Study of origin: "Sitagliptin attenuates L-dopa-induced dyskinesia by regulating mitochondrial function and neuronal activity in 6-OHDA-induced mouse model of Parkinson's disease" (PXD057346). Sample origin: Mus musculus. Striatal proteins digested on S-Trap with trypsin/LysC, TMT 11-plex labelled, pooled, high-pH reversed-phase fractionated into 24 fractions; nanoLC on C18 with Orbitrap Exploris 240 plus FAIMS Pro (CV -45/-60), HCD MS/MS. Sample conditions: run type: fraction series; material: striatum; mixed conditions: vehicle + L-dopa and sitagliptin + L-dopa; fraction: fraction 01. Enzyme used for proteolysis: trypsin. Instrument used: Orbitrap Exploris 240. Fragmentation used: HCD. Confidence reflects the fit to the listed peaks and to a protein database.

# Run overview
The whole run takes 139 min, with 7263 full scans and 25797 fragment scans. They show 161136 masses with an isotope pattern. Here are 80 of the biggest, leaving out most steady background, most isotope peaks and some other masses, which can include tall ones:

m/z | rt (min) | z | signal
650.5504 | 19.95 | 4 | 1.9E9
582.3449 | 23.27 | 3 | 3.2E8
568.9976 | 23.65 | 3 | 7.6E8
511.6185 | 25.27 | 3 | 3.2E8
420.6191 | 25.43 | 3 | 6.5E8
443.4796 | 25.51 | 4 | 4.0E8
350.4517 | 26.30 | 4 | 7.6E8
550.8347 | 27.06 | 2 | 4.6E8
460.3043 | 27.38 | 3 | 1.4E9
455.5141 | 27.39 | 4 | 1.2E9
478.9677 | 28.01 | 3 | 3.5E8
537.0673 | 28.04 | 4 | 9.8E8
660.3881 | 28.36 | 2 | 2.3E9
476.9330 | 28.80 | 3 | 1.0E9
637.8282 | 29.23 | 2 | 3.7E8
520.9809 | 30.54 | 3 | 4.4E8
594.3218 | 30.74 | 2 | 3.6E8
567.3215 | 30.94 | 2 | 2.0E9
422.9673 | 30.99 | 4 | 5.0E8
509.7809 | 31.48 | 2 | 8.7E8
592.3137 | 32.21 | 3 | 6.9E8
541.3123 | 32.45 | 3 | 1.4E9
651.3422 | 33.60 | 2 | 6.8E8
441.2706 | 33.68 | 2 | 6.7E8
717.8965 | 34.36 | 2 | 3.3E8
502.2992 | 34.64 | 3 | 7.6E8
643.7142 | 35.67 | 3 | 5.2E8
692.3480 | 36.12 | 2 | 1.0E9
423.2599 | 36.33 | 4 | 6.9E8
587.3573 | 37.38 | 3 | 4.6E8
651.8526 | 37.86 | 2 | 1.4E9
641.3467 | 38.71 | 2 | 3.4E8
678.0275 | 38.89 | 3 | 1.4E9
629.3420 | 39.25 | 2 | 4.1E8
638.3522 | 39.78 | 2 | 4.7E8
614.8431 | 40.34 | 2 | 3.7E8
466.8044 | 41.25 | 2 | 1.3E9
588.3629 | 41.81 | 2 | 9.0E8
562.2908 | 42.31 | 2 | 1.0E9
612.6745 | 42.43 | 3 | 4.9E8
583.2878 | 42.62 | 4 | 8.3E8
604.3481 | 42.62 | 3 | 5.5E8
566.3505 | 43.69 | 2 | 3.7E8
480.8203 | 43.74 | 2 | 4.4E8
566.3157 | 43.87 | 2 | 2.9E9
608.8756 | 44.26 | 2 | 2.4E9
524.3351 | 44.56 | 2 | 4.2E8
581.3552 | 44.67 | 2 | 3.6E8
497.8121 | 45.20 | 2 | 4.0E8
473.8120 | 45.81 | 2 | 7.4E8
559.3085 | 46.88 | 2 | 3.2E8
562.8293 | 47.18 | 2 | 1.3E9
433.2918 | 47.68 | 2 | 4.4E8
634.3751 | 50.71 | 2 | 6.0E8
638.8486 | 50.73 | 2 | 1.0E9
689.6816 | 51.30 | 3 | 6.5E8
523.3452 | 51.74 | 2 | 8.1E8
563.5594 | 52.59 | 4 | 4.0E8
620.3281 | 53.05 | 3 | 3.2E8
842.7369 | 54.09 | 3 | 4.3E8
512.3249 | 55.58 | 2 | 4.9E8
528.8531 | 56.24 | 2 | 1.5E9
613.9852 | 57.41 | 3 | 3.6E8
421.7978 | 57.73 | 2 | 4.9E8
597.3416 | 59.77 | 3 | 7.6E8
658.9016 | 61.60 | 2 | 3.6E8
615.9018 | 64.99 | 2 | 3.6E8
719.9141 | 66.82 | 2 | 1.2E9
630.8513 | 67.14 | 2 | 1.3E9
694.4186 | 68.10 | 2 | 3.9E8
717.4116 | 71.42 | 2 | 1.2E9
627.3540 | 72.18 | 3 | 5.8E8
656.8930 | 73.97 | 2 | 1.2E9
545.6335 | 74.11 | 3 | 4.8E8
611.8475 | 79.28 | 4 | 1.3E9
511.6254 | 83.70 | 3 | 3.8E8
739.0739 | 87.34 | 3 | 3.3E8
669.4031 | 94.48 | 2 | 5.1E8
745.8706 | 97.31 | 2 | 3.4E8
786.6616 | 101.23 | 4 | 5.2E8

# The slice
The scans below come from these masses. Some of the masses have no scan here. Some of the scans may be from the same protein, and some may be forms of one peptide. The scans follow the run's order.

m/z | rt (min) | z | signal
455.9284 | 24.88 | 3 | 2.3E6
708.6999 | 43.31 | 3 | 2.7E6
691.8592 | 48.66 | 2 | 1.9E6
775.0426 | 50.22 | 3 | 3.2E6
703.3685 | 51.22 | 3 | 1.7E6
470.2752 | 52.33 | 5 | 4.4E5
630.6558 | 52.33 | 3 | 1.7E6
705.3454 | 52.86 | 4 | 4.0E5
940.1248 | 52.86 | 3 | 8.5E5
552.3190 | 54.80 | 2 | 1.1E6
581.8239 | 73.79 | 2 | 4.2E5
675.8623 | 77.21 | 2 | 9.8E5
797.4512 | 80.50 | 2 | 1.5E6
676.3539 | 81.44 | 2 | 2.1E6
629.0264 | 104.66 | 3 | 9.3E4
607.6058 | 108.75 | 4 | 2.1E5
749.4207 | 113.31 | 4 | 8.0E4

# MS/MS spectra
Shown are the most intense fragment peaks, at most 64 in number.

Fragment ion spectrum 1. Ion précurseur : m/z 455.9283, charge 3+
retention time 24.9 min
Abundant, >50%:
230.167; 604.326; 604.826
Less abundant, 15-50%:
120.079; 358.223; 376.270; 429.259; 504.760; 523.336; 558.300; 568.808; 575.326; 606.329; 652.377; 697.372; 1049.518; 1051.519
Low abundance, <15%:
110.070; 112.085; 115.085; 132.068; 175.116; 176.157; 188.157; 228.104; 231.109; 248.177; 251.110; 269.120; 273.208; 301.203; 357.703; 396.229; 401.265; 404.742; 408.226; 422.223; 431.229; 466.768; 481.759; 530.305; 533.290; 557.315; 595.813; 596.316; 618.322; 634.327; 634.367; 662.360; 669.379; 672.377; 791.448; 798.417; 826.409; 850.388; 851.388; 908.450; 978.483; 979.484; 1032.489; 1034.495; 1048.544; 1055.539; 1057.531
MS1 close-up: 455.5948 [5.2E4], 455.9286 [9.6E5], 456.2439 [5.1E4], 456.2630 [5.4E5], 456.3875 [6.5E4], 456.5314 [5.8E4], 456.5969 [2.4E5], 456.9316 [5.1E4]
Annotation: y(1) +K(+229.16) at 376.27 | y(2) +F at 523.34 | y(3) +E at 652.38 | y(4)(2+) +R at 404.74 | y(7)(2+) +GAE at 533.29 | b(1) +(+229.16)-A at 301.20 | b(2) +G at 358.22 | b(3) +A at 429.26 | b(4) +E at 558.30 | b(5)(2+) +R at 357.70 | b(6)(2+) +E at 422.22 | y(3)-18 at 634.37 | y(4)-17 at 791.45 | y(4)-17(2+) at 396.23 | y(7)-17 at 1048.54 | b(5)-17 at 697.37 | b(6)-17 at 826.41 | a(1) at 273.21 | a(3) at 401.27 | a(4) at 530.31 | imm. R-17 at 112.09 | imm. F at 120.08 | tag ion at 230.17
Ranking:
1. (+229.16)-AGAEREFK(+229.16) - high, 99%
Protein: ADP/ATP translocase 2 (Slc25a5, P51881)

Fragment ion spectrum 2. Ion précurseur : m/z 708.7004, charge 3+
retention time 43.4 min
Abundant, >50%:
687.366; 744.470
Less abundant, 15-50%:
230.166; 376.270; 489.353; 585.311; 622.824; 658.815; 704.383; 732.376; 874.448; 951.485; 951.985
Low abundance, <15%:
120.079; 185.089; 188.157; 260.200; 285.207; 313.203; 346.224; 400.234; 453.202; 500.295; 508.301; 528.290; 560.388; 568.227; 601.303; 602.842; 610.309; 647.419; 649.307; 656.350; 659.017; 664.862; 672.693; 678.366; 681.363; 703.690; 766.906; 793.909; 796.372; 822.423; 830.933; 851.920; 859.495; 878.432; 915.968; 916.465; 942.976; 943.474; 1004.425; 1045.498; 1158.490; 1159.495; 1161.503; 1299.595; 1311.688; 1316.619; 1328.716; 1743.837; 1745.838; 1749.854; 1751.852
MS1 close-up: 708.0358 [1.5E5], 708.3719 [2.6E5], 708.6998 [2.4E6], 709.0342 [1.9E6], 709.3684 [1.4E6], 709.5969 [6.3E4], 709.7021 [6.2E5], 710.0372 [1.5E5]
Annotation: y(1) +K(+229.16) at 376.27 | y(2) +L at 489.35 | y(3) +A at 560.39 | y(4) +S at 647.42 | y(5) +P at 744.47 | y(6) +D at 859.50 | y(7)(2+) +R at 508.30 | y(10) +PSE at 1328.72 | y(10)(2+) at 664.86 | y(12)(2+) +GF at 766.91 | y(13)(2+) +Q at 830.93 | y(14)(2+) +S at 874.45 | b(4) at 649.31 | b(5) +F at 796.37 | y(10)-17 at 1311.69 | y(10)-17(2+) at 656.35 | y(13)-17(2+) at 822.42 | b(2)-64 at 400.23 | b(3)-64 at 528.29 | b(4)-64 at 585.31 | b(5)-64 at 732.38 | b(8)-64 at 1045.50 | b(10)-64 at 1316.62 | parent-64(3+) at 687.37 | imm. F at 120.08 | tag ion at 230.17
Ranking:
1. (+229.16)-M(+15.99)SQGFPSERDPSALK(+229.16) - high, 99%
Protein: Eukaryotic translation initiation factor 4 gamma 3 (Eif4g3, Q80XI3)

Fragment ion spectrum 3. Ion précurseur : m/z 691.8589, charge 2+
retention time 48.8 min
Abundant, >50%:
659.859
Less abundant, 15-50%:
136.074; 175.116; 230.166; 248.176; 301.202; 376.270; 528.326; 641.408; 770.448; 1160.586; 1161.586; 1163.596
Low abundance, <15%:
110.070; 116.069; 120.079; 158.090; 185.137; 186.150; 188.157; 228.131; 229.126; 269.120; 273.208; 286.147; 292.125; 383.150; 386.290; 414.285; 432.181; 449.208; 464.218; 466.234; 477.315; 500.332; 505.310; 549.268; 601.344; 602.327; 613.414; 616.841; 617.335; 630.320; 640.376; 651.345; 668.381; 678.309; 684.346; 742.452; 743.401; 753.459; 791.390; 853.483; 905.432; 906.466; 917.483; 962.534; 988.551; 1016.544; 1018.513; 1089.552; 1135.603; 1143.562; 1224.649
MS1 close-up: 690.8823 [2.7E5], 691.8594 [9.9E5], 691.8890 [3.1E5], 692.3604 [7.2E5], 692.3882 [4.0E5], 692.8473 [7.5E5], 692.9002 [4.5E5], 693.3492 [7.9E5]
Annotation: y(1) +R at 175.12 | y(3) +YQ at 466.23 | b(1) +(+229.16)-A at 301.20 | b(2) +I at 414.29 | b(3) +N at 528.33 | b(4) +I at 641.41 | b(5) +E at 770.45 | b(6) +M(+15.99) at 917.48 | y(1)-17 at 158.09 | y(2)-17 at 286.15 | y(3)-17 at 449.21 | y(4)-64 at 549.27 | y(5)-64 at 678.31 | y(6)-64 at 791.39 | y(7)-64 at 905.43 | y(8)-64 at 1018.51 | b(6)-64 at 853.48 | b(7)-64 at 1016.54 | a(1) at 273.21 | a(2) at 386.29 | a(3) at 500.33 | a(4) at 613.41 | a(5) at 742.45 | parent-64(2+) at 659.86 | imm. Y at 136.07 | tag ion at 230.17
Ranking:
1. (+229.16)-AINIEM(+15.99)YQR - high, 99%
Protein: RUN and FYVE domain-containing 2 (Rufy2, Q8BR30)

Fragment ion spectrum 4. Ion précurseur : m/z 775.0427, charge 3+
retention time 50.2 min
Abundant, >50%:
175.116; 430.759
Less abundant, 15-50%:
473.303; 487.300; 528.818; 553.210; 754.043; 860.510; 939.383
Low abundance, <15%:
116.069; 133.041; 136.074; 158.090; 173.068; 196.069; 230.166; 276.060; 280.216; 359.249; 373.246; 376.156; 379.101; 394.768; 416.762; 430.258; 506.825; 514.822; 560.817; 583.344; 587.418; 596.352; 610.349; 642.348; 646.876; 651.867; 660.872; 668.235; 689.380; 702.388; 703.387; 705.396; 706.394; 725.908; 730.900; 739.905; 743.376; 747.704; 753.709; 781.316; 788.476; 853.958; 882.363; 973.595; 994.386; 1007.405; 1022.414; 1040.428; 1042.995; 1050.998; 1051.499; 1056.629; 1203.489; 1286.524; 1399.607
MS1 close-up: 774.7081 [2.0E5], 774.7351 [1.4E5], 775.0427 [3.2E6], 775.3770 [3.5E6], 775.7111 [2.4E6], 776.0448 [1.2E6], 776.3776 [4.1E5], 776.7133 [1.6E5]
Annotation: y(1) +R at 175.12 | y(3) +C(+57.02)W(+31.99) at 553.21 | y(4) +D at 668.24 | y(5) +L at 781.32 | y(6) +T at 882.36 | y(7) +G at 939.38 | y(8) +T at 1040.43 | y(9) +Y at 1203.49 | b(1) +(+229.16)-K(+229.16) at 587.42 | b(3)(2+) +GT at 373.25 | b(4) +D at 860.51 | b(4)(2+) at 430.76 | b(5) +I at 973.60 | b(5)(2+) at 487.30 | b(6)(2+) +M(+15.99) at 560.82 | b(7)(2+) +Y at 642.35 | y(1)-17 at 158.09 | y(2)-17 at 376.16 | y(8)-18 at 1022.41 | y(10)-64 at 1286.52 | y(11)-64 at 1399.61 | b(6)-64 at 1056.63 | parent-64(3+) at 753.71 | internal DC(+57.02) at 276.06 | internal C(+57.02)W(+31.99) at 379.10 | imm. C(cam) at 133.04 | imm. Y at 136.07 | tag ion at 230.17 | parent-64(3+) iso1 at 754.04
Ranking:
1. (+229.16)-K(+229.16)GTDIM(+15.99)YTGTLDC(+57.02)W(+31.99)R - fairly high, 90%
Protein: ADP/ATP translocase 2 (Slc25a5, P51881)

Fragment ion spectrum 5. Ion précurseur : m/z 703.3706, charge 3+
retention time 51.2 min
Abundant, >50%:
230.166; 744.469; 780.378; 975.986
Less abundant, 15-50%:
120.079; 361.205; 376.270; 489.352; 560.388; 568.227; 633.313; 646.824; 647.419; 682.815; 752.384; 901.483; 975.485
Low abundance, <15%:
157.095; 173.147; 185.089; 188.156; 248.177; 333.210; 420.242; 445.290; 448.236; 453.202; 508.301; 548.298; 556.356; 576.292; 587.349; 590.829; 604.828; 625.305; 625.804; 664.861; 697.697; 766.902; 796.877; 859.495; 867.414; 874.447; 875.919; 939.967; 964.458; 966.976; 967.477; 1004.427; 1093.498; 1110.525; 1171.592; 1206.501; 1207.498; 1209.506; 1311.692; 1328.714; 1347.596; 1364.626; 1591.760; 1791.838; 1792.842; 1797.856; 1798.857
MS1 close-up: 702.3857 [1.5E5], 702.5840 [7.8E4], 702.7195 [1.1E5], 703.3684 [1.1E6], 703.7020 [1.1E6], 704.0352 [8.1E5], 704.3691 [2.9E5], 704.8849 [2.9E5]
Relative to scan 2, this peptide measures about 15.99 Da lighter. Recurring here: that scan's y(4), y(5), y(6), y(7)(2+), y(10), y(10)(2+), y(12)(2+) and y(14)(2+). Shifted by that mass: scan 2's b(4) to 633.31, b(5) to 780.38.
Annotation: y(1) +K(+229.16) at 376.27 | y(2) +L at 489.35 | y(3) +A at 560.39 | y(4) +S at 647.42 | y(5) +P at 744.47 | y(6) +D at 859.50 | y(7)(2+) +R at 508.30 | y(10) +PSE at 1328.71 | y(10)(2+) at 664.86 | y(12)(2+) +GF at 766.90 | y(14)(2+) +SQ at 874.45 | b(1) +(+229.16)-M at 361.21 | b(2) +S at 448.24 | b(3) +Q at 576.29 | b(4) +G at 633.31 | b(5) +F at 780.38 | b(7) +PS at 964.46 | b(8) +E at 1093.50 | b(9)(2+) +R at 625.31 | b(10) +D at 1364.63 | b(10)(2+) at 682.82 | y(10)-17 at 1311.69 | b(10)-17 at 1347.60 | a(1) at 333.21 | a(2) at 420.24 | a(3) at 548.30 | a(5) at 752.38 | parent-17(3+) at 697.70 | internal PS-28 at 157.10 | internal PS at 185.09 | imm. F at 120.08 | tag ion at 230.17 | b(9)(2+) iso1 at 625.80
Ranking:
1. (+229.16)-MSQGFPSERDPSALK(+229.16) - high, 99%
Protein: Eukaryotic translation initiation factor 4 gamma 3 (Eif4g3, Q80XI3)

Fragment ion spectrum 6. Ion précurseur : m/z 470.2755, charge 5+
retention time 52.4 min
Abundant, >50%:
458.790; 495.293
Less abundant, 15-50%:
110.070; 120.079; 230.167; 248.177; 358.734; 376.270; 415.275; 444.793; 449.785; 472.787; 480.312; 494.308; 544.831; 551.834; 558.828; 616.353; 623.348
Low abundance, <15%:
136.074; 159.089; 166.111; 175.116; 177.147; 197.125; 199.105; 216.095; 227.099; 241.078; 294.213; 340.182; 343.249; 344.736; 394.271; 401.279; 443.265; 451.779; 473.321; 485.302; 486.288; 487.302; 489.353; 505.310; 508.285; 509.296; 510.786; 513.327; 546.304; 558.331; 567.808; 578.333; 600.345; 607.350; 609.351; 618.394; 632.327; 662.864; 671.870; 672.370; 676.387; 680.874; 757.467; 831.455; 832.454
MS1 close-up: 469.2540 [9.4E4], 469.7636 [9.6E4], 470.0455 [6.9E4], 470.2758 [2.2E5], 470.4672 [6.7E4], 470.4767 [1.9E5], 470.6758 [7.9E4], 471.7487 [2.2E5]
Annotation: y(1) +K(+229.16) at 376.27 | y(2) +E at 505.31 | y(3) +L at 618.39 | y(5)(2+) +QR at 451.78 | y(6)(2+) +S at 495.29 | y(7)(2+) +L at 551.83 | y(8)(2+) +E at 616.35 | y(9)(2+) +E at 680.87 | b(1)(2+) +(+229.16)-K(+229.16) at 294.21 | b(2)(2+) +E at 358.73 | b(3)(2+) +L at 415.28 | b(4)(2+) +S at 458.79 | b(5)(2+) +A at 494.31 | b(6)(2+) +E at 558.83 | b(7)(2+) +E at 623.35 | y(2)-18 at 487.30 | y(4)-17 at 757.47 | y(5)-17(2+) at 443.27 | y(6)-18(2+) at 486.29 | y(8)-18(2+) at 607.35 | y(9)-18(2+) at 671.87 | b(4)-18(2+) at 449.79 | b(5)-18(2+) at 485.30 | internal SQ at 216.10 | tag ion at 230.17 | y(9)-18(2+) iso1 at 672.37
Ranking:
1. (+229.16)-K(+229.16)ELSAEELSQRLEK(+229.16) - high, 99%
Protein: Eukaryotic translation initiation factor 4 gamma 3 (Eif4g3, Q80XI3)

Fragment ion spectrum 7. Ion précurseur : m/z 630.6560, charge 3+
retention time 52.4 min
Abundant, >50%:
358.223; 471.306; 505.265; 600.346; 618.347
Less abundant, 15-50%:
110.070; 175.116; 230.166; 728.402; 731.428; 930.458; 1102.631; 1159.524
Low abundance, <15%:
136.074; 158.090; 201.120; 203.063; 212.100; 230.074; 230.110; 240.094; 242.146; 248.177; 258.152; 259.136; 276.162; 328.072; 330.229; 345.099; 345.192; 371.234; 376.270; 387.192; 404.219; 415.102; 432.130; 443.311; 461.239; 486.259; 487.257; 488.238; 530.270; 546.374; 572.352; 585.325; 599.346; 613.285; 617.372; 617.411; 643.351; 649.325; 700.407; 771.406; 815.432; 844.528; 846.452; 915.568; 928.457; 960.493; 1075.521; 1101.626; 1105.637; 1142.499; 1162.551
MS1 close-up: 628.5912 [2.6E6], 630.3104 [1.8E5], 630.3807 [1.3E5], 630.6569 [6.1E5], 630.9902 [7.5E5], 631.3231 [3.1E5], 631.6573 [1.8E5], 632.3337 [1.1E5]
Annotation: y(1) +R at 175.12 | y(2) +T at 276.16 | y(3) +Q at 404.22 | y(4) +T at 505.27 | y(5) +L at 618.35 | y(6) +L at 731.43 | y(7) +D at 846.45 | y(8) +N at 960.49 | y(9) +D at 1075.52 | y(10) +S at 1162.55 | b(1) +(+229.16)-Q at 358.22 | b(2) +L at 471.31 | b(3) +E at 600.35 | b(4) +Q at 728.40 | b(5) +S at 815.43 | b(6) +D at 930.46 | b(8) +ND at 1159.52 | y(1)-17 at 158.09 | y(2)-18 at 258.15 | y(2)-17 at 259.14 | y(3)-17 at 387.19 | y(4)-18 at 487.26 | y(4)-17 at 488.24 | b(8)-17 at 1142.50 | a(1) at 330.23 | a(2) at 443.31 | a(3) at 572.35 | a(4) at 700.41 | internal SD at 203.06 | internal TQ-18 at 212.10 | internal DN at 230.07 | internal TQ at 230.11 | internal DND at 345.10 | internal SDND at 432.13 | tag ion at 230.17
Ranking:
1. (+229.16)-QLEQSDNDLLTQTR - high, 99%
Protein: RUN and FYVE domain-containing 2 (Rufy2, Q8BR30)
Further peaks fit a co-eluting peptide: (+229.16)-DAGGIAGLK(+229.16)/2 at m/z 630.38, with y(1) at 376.27 | b(4) at 530.27 | y(3) at 546.37 | y(4) at 617.41 | b(5) at 643.35 | b(7) at 771.41 | y(7) at 844.53 | y(8) at 915.57

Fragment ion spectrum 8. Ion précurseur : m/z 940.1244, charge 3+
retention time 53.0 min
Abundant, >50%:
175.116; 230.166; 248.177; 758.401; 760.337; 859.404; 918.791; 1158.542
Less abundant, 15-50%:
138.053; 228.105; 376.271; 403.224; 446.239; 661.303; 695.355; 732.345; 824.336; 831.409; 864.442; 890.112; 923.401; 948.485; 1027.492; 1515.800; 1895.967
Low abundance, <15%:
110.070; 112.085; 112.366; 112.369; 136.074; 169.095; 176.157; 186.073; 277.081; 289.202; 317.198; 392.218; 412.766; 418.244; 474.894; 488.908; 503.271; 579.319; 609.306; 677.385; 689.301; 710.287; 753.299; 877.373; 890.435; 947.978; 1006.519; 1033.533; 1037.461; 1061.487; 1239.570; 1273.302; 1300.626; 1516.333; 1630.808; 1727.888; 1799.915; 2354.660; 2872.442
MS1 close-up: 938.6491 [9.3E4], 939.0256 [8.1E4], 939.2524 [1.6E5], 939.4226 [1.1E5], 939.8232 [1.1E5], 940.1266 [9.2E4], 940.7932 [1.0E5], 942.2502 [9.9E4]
Annotation: y(1) +R at 175.12 | y(3) +VE at 403.22 | y(5) +EE at 661.30 | y(7) +SE at 877.37 | y(9) +AL at 1061.49 | y(10) +P at 1158.54 | y(11) +K(+229.16) at 1515.80 | y(11)(2+) at 758.40 | y(12) +D at 1630.81 | y(13) +P at 1727.89 | y(13)(2+) at 864.44 | y(15) +PA at 1895.97 | y(15)(2+) at 948.49 | y(17)(2+) +AV at 1033.53 | b(1) +(+229.16)-S at 317.20 | b(2) +E at 446.24 | b(4) +M(+15.99)C(+57.02) at 753.30 | b(5) +A at 824.34 | b(6) +V at 923.40 | b(4)-64 at 689.30 | b(5)-64 at 760.34 | b(6)-64 at 859.40 | b(8)-64 at 1027.49 | b(10)-64 at 1239.57 | a(1) at 289.20 | a(2) at 418.24 | parent-64(3+) at 918.79 | imm. R-17 at 112.09 | tag ion at 230.17
Ranking:
1. (+229.16)-SEM(+15.99)C(+57.02)AVPAPDK(+229.16)PALSEEEVER - high, 99%
Protein: Eukaryotic translation initiation factor 4 gamma 3 (Eif4g3, Q80XI3)

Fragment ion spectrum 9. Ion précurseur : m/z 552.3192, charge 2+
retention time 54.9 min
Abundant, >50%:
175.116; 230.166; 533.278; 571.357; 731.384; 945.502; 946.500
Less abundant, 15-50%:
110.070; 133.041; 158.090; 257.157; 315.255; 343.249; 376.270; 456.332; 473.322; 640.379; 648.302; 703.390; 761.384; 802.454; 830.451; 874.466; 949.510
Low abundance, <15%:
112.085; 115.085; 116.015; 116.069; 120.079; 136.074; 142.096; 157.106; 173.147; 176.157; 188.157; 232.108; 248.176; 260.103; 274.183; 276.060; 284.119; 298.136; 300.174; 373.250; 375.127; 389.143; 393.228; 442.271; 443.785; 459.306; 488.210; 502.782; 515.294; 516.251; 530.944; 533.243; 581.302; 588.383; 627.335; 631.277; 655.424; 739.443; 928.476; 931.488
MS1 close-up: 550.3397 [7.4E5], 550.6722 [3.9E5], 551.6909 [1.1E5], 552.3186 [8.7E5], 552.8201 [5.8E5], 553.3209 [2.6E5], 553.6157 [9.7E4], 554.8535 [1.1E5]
Annotation: y(1) +R at 175.12 | y(2) +V at 274.18 | y(3) +V at 373.25 | y(4) +C(+57.02) at 533.28 | y(5) +D at 648.30 | y(6) +L at 761.38 | b(1) +(+229.16)-L at 343.25 | b(2) +L at 456.33 | b(3) +D at 571.36 | b(4) +C(+57.02) at 731.38 | b(5) +V at 830.45 | y(1)-18 at 157.11 | y(1)-17 at 158.09 | y(2)-17 at 257.16 | y(4)-17 at 516.25 | y(5)-17 at 631.28 | a(1) at 315.26 | a(4) at 703.39 | a(5) at 802.45 | internal C(+57.02)V-28 at 232.11 | internal C(+57.02)V at 260.10 | internal DC(+57.02) at 276.06 | internal DC(+57.02)V at 375.13 | internal LDC(+57.02) at 389.14 | internal LDC(+57.02)V at 488.21 | imm. R-17 at 112.09 | imm. C(cam) at 133.04 | tag ion at 230.17
Ranking:
1. (+229.16)-LLDC(+57.02)VVR - low, 50%
2. (+229.16)-IIDC(+57.02)VVR - low, 50%
Protein: ADP/ATP translocase 2 (Slc25a5, P51881) (or a close relative)

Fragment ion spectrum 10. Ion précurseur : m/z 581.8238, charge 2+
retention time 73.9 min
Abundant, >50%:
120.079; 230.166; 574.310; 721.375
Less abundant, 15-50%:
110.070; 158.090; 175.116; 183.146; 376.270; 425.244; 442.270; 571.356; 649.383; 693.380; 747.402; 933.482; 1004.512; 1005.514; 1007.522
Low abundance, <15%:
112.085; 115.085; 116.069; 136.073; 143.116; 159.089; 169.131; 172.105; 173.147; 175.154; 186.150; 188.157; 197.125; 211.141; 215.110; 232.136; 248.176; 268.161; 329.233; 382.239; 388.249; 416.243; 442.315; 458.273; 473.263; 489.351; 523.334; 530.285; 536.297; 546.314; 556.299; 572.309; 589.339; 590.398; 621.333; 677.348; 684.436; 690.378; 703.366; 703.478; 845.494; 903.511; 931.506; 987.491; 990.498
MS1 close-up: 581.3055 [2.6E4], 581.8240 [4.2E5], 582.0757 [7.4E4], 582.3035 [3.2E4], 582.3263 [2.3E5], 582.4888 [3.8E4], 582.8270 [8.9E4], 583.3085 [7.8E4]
Annotation: y(1) +R at 175.12 | y(2) +G at 232.14 | y(4) +PL at 442.27 | y(5) +F at 589.34 | y(6) +T at 690.38 | y(7) +G at 747.40 | b(1) +(+229.16)-W at 416.24 | b(2) +G at 473.26 | b(3) +T at 574.31 | b(4) +F at 721.38 | b(6) +PL at 931.51 | y(1)-17 at 158.09 | y(2)-17 at 215.11 | y(4)-17 at 425.24 | y(5)-17 at 572.31 | b(3)-18 at 556.30 | b(4)-18 at 703.37 | a(1) at 388.25 | a(3) at 546.31 | a(4) at 693.38 | a(6) at 903.51 | internal PLG at 268.16 | imm. R-17 at 112.09 | imm. F at 120.08 | imm. W at 159.09 | tag ion at 230.17
Ranking:
1. (+229.16)-WGTFPLGR - high, 99%
Protein: Ribosomal biogenesis protein LAS1L (Las1l, A2BE28)

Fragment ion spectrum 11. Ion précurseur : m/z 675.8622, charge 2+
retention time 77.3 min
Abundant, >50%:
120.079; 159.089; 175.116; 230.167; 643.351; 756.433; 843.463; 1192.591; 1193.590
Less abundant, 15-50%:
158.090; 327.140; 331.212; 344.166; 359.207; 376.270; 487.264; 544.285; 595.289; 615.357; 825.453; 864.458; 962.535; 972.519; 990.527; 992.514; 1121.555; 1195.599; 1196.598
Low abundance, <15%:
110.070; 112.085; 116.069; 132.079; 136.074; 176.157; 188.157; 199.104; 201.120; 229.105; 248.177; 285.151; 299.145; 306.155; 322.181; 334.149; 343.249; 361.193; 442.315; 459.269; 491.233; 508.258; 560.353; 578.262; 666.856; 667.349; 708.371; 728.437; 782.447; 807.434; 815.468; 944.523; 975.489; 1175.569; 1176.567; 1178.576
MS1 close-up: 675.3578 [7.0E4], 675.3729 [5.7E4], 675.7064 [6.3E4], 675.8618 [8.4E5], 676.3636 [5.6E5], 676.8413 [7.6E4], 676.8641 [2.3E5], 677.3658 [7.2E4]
Annotation: y(1) +R at 175.12 | y(2) +W at 361.19 | y(3) +F at 508.26 | y(4) +S at 595.29 | y(5) +L at 708.37 | y(6) +V at 807.43 | y(7) +G at 864.46 | y(8) +Q at 992.51 | b(1) +(+229.16)-E at 359.21 | b(2) +Q at 487.26 | b(3) +G at 544.29 | b(4) +V at 643.35 | b(5) +L at 756.43 | b(6) +S at 843.46 | b(7) +F at 990.53 | y(1)-17 at 158.09 | y(2)-17 at 344.17 | y(3)-17 at 491.23 | y(4)-17 at 578.26 | y(8)-17 at 975.49 | b(6)-18 at 825.45 | b(7)-18 at 972.52 | a(1) at 331.21 | a(2) at 459.27 | a(4) at 615.36 | a(5) at 728.44 | a(6) at 815.47 | a(7) at 962.54 | parent-18(2+) at 666.86 | parent-17(2+) at 667.35 | internal LS at 201.12 | internal QGV at 285.15 | internal FW-28 at 306.16 | internal FW at 334.15 | imm. R-17 at 112.09 | imm. F at 120.08 | imm. W at 159.09 | tag ion at 230.17
Ranking:
1. (+229.16)-EQGVLSFWR - high, 99%
Protein: ADP/ATP translocase 2 (Slc25a5, P51881)

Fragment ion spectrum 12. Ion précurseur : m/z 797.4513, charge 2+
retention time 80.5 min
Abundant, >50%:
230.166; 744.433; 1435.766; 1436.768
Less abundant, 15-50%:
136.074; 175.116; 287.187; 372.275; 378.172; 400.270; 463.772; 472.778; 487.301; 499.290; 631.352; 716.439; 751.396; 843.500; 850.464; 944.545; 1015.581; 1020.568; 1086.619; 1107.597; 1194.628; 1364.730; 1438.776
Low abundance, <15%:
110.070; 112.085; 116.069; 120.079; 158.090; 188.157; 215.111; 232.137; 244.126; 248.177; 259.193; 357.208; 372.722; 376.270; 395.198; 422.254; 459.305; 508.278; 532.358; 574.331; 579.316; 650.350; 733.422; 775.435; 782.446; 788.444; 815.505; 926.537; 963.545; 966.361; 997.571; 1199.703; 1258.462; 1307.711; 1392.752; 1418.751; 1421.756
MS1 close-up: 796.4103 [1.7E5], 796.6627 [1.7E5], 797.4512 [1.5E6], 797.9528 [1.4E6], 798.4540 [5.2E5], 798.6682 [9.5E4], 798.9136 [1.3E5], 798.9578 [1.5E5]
Annotation: y(1) +R at 175.12 | y(2) +G at 232.14 | y(3) +Y at 395.20 | y(4) +L at 508.28 | y(5) +A at 579.32 | y(6) +A at 650.35 | y(7) +T at 751.40 | y(8) +V at 850.46 | y(9) +L at 963.55 | y(10) +G at 1020.57 | y(11) +S at 1107.60 | y(12) +S at 1194.63 | y(13) +L at 1307.71 | b(1) +(+229.16)-G at 287.19 | b(2) +L at 400.27 | b(3) +S at 487.30 | b(4) +S at 574.33 | b(5) +G at 631.35 | b(6) +L at 744.43 | b(7) +V at 843.50 | b(8) +T at 944.55 | b(9) +A at 1015.58 | b(10) +A at 1086.62 | b(11) +L at 1199.70 | y(1)-17 at 158.09 | y(2)-17 at 215.11 | y(3)-17 at 378.17 | b(8)-18 at 926.54 | b(9)-18 at 997.57 | a(1) at 259.19 | a(2) at 372.28 | a(3) at 459.31 | a(6) at 716.44 | a(7) at 815.51 | parent-18(2+) at 788.44 | internal TAA at 244.13 | internal SGLV at 357.21 | imm. R-17 at 112.09 | imm. Y at 136.07 | tag ion at 230.17
Ranking:
1. (+229.16)-GLSSGLVTAALYGR - high, 99%
Protein: Biotinidase (Btd, Q8CIF4)

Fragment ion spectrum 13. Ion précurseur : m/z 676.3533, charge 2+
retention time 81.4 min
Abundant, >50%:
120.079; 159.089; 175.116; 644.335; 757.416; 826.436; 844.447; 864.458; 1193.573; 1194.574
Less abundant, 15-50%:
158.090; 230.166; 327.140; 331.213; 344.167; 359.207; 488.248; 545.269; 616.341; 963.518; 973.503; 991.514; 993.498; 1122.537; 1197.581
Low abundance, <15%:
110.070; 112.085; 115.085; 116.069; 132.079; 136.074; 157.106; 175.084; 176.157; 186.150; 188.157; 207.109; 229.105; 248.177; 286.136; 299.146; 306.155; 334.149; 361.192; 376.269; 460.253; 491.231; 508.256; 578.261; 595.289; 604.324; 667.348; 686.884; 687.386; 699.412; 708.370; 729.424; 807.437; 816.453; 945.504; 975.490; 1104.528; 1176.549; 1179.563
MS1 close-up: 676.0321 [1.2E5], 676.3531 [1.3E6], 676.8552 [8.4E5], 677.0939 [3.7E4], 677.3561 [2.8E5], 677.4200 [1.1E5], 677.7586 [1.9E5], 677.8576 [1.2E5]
Compared with scan 11, the neutral mass is about 0.98 Da heavier. Recurring here: that scan's b(1), y(1), y(2), y(3), y(4), y(5), y(6) and y(7). Moved by the same mass: that scan's b(2) to 488.25, b(3) to 545.27, b(4) to 644.34, b(5) to 757.42, b(6) to 844.45.
Annotation: y(1) +R at 175.12 | y(2) +W at 361.19 | y(3) +F at 508.26 | y(4) +S at 595.29 | y(5) +L at 708.37 | y(6) +V at 807.44 | y(7) +G at 864.46 | y(8) +Q(+0.98) at 993.50 | b(1) +(+229.16)-E at 359.21 | b(2) +Q(+0.98) at 488.25 | b(3) +G at 545.27 | b(4) +V at 644.34 | b(5) +L at 757.42 | b(6) +S at 844.45 | b(7) +F at 991.51 | y(1)-18 at 157.11 | y(1)-17 at 158.09 | y(2)-17 at 344.17 | y(3)-17 at 491.23 | y(4)-17 at 578.26 | y(8)-18 at 975.49 | b(6)-18 at 826.44 | b(7)-18 at 973.50 | a(1) at 331.21 | a(2) at 460.25 | a(4) at 616.34 | a(5) at 729.42 | a(6) at 816.45 | a(7) at 963.52 | parent-18(2+) at 667.35 | internal Q(+0.98)GV at 286.14 | internal FW-28 at 306.16 | internal FW at 334.15 | imm. R-17 at 112.09 | imm. F at 120.08 | imm. W at 159.09 | tag ion at 230.17
Ranking:
1. (+229.16)-EQ(+0.98)GVLSFWR - high, 99%
Protein: ADP/ATP translocase 2 (Slc25a5, P51881)

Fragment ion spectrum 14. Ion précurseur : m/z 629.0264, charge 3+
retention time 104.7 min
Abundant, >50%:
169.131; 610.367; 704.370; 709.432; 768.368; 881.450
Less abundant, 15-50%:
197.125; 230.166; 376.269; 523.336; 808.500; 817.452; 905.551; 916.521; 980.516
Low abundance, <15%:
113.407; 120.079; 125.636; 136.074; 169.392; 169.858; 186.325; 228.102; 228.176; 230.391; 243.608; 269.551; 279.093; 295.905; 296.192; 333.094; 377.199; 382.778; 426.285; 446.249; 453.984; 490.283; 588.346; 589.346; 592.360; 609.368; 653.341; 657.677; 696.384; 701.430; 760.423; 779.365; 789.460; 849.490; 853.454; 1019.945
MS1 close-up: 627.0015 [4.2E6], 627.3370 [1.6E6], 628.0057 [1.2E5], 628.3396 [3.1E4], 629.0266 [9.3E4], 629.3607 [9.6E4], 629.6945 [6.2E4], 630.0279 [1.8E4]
Annotation: y(1) +K(+229.16) at 376.27 | y(2) +F at 523.34 | y(3) +S at 610.37 | y(4) +V at 709.43 | y(5) +V at 808.50 | y(6) +P at 905.55 | b(1) +(+229.16)-M(+15.99) at 377.20 | b(2) +L at 490.28 | b(3) +Y at 653.34 | b(4) +D at 768.37 | b(5) +I at 881.45 | b(6) +V at 980.52 | y(3)-18 at 592.36 | b(2)-64 at 426.29 | b(3)-64 at 589.35 | b(4)-64 at 704.37 | b(5)-64 at 817.45 | b(6)-64 at 916.52 | a(5) at 853.45 | internal VP-28 at 169.13 | internal VP at 197.13 | internal YD at 279.09 | internal VPV at 296.19 | imm. F at 120.08 | imm. Y at 136.07 | tag ion at 230.17
Ranking:
1. (+229.16)-M(+15.99)LYDIVPVVSFK(+229.16) - high, 99%
Protein: Nucleotidyltransferase MB21D2 (Mb21d2, D3Z742)

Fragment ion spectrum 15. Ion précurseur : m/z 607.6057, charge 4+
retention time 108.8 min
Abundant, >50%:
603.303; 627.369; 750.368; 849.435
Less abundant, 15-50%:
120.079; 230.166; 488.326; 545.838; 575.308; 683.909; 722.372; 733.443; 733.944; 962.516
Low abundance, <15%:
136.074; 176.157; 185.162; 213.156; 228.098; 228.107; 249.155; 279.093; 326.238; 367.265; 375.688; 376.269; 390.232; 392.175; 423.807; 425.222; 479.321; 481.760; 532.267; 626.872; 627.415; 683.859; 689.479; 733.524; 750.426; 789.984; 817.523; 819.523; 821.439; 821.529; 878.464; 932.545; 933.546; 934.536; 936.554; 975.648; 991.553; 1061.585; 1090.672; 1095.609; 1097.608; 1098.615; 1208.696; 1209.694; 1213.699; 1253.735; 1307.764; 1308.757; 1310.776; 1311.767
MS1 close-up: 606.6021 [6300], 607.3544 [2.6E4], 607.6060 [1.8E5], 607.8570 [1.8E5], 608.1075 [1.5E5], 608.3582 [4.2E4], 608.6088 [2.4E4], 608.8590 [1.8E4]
Annotation: y(1) +K(+229.16) at 376.27 | y(2) +K(+229.16) at 733.52 | y(2)(2+) at 367.27 | y(3)(2+) +I at 423.81 | y(4) +E at 975.65 | y(4)(2+) at 488.33 | y(5) +D at 1090.67 | y(5)(2+) at 545.84 | y(6) +Y at 1253.74 | y(6)(2+) at 627.37 | y(7)(2+) +L at 683.91 | y(8)(2+) +V at 733.44 | y(9)(2+) +L at 789.98 | b(4) at 532.27 | b(5) +A at 603.30 | b(6) +F at 750.37 | b(7) +V at 849.44 | b(8) +L at 962.52 | b(9) +V at 1061.59 | y(4)-18(2+) at 479.32 | a(2) at 390.23 | a(5) at 575.31 | a(6) at 722.37 | a(7) at 821.44 | internal VL-28 at 185.16 | internal VL at 213.16 | internal YD at 279.09 | internal LVL at 326.24 | internal LYD at 392.18 | imm. F at 120.08 | imm. Y at 136.07 | tag ion at 230.17 | y(8)(2+) iso1 at 733.94
Ranking:
1. (+229.16)-GMGGAFVLVLYDEIK(+229.16)K(+229.16) - high, 99%
Protein: ADP/ATP translocase 2 (Slc25a5, P51881) (or a close relative)

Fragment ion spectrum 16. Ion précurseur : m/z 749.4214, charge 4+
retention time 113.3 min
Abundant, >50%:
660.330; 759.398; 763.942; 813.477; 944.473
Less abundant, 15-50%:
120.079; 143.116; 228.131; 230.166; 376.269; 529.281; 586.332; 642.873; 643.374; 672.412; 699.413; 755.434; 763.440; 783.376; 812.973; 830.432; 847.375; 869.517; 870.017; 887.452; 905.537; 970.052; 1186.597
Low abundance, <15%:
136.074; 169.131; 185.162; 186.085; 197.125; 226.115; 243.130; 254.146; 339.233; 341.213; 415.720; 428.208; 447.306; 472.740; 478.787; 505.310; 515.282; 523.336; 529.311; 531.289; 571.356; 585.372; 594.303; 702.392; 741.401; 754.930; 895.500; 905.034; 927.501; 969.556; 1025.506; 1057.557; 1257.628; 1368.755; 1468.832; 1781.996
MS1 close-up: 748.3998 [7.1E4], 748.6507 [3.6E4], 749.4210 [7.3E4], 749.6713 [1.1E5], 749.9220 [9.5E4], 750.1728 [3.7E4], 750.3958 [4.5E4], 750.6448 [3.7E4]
Annotation: y(1) +K(+229.16) at 376.27 | y(2) +A at 447.31 | y(4) +PQ at 672.41 | y(6)(2+) +RQ at 478.79 | y(7)(2+) +T at 529.31 | y(8)(2+) +N at 586.33 | y(9)(2+) +I at 642.87 | y(10)(2+) +L at 699.41 | y(11)(2+) +Q at 763.44 | y(12)(2+) +V at 812.97 | y(13)(2+) +I at 869.52 | y(14)(2+) +A at 905.03 | y(15)(2+) +E at 969.56 | b(3) +(+229.16)-TAE at 531.29 | b(4) +E at 660.33 | b(5) +V at 759.40 | b(6) +A at 830.43 | b(7) +G at 887.45 | b(8) +G at 944.47 | b(9) +I at 1057.56 | b(10) +E at 1186.60 | b(11) +A at 1257.63 | y(11)-17(2+) at 754.93 | internal AGG at 186.09 | internal QP at 226.12 | internal VQ at 228.13 | internal IE at 243.13 | internal IVQ at 341.21 | tag ion at 230.17 | y(9)(2+) iso1 at 643.37 | y(11)-17(2+) iso1 at 755.43 | y(11)(2+) iso1 at 763.94 | y(12)(2+) iso1 at 813.48 | y(14)(2+) iso1 at 905.54
Ranking:
1. (+229.16)-TAEEVAGGIEAIVQLINTRQPQAK(+229.16) - high, 99%
Protein: Platelet-activating factor acetylhydrolase IB subunit alpha2 (Pafah1b2, Q61206)

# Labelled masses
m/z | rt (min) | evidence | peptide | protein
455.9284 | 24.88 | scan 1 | (+229.16)-AGAEREFK(+229.16) | Slc25a5
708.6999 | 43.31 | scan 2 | (+229.16)-M(+15.99)SQGFPSERDPSALK(+229.16) | Eif4g3
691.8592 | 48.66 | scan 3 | (+229.16)-AINIEM(+15.99)YQR | Rufy2
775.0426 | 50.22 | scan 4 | (+229.16)-K(+229.16)GTDIM(+15.99)YTGTLDC(+57.02)W(+31.99)R | Slc25a5
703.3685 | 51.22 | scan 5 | (+229.16)-MSQGFPSERDPSALK(+229.16) | Eif4g3
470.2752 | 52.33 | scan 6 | (+229.16)-K(+229.16)ELSAEELSQRLEK(+229.16) | Eif4g3
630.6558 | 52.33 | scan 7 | (+229.16)-QLEQSDNDLLTQTR | Rufy2
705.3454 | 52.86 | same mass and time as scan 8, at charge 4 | (+229.16)-SEM(+15.99)C(+57.02)AVPAPDK(+229.16)PALSEEEVER | Eif4g3
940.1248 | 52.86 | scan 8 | (+229.16)-SEM(+15.99)C(+57.02)AVPAPDK(+229.16)PALSEEEVER | Eif4g3
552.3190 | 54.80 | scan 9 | (+229.16)-LLDC(+57.02)VVR (I or L uncertain) | Slc25a5 (or a close relative)
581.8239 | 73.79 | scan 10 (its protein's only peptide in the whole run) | (+229.16)-WGTFPLGR | Las1l (rests on one peptide)
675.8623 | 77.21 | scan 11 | (+229.16)-EQGVLSFWR | Slc25a5
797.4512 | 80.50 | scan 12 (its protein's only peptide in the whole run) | (+229.16)-GLSSGLVTAALYGR | Btd (rests on one peptide)
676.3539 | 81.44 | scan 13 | (+229.16)-EQ(+0.98)GVLSFWR | Slc25a5
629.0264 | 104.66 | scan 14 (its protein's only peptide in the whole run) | (+229.16)-M(+15.99)LYDIVPVVSFK(+229.16) | Mb21d2 (rests on one peptide)
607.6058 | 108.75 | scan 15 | (+229.16)-GMGGAFVLVLYDEIK(+229.16)K(+229.16) | Slc25a5 (or a close relative)
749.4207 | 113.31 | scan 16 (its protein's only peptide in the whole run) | (+229.16)-TAEEVAGGIEAIVQLINTRQPQAK(+229.16) | Pafah1b2 (rests on one peptide)

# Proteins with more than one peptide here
- Scans 1, 4, 9, 11, 13 and 15: 5 peptides of ADP/ATP translocase 2 (Slc25a5, P51881). These scans cover residues 54-60, 64-72, 148-155, 245-259 and 281-296 of its 298 residues. 2 of the peptides could also come from a close relative.
- Scans 2, 5, 6 and 8: 3 peptides of Eukaryotic translation initiation factor 4 gamma 3 (Eif4g3, Q80XI3). These scans cover residues 543-557, 1198-1218 and 1413-1426 of its 1579 residues.
- Scans 3 and 7: 2 peptides of RUN and FYVE domain-containing 2 (Rufy2, Q8BR30). These scans cover residues 359-367 and 398-411 of its 437 residues.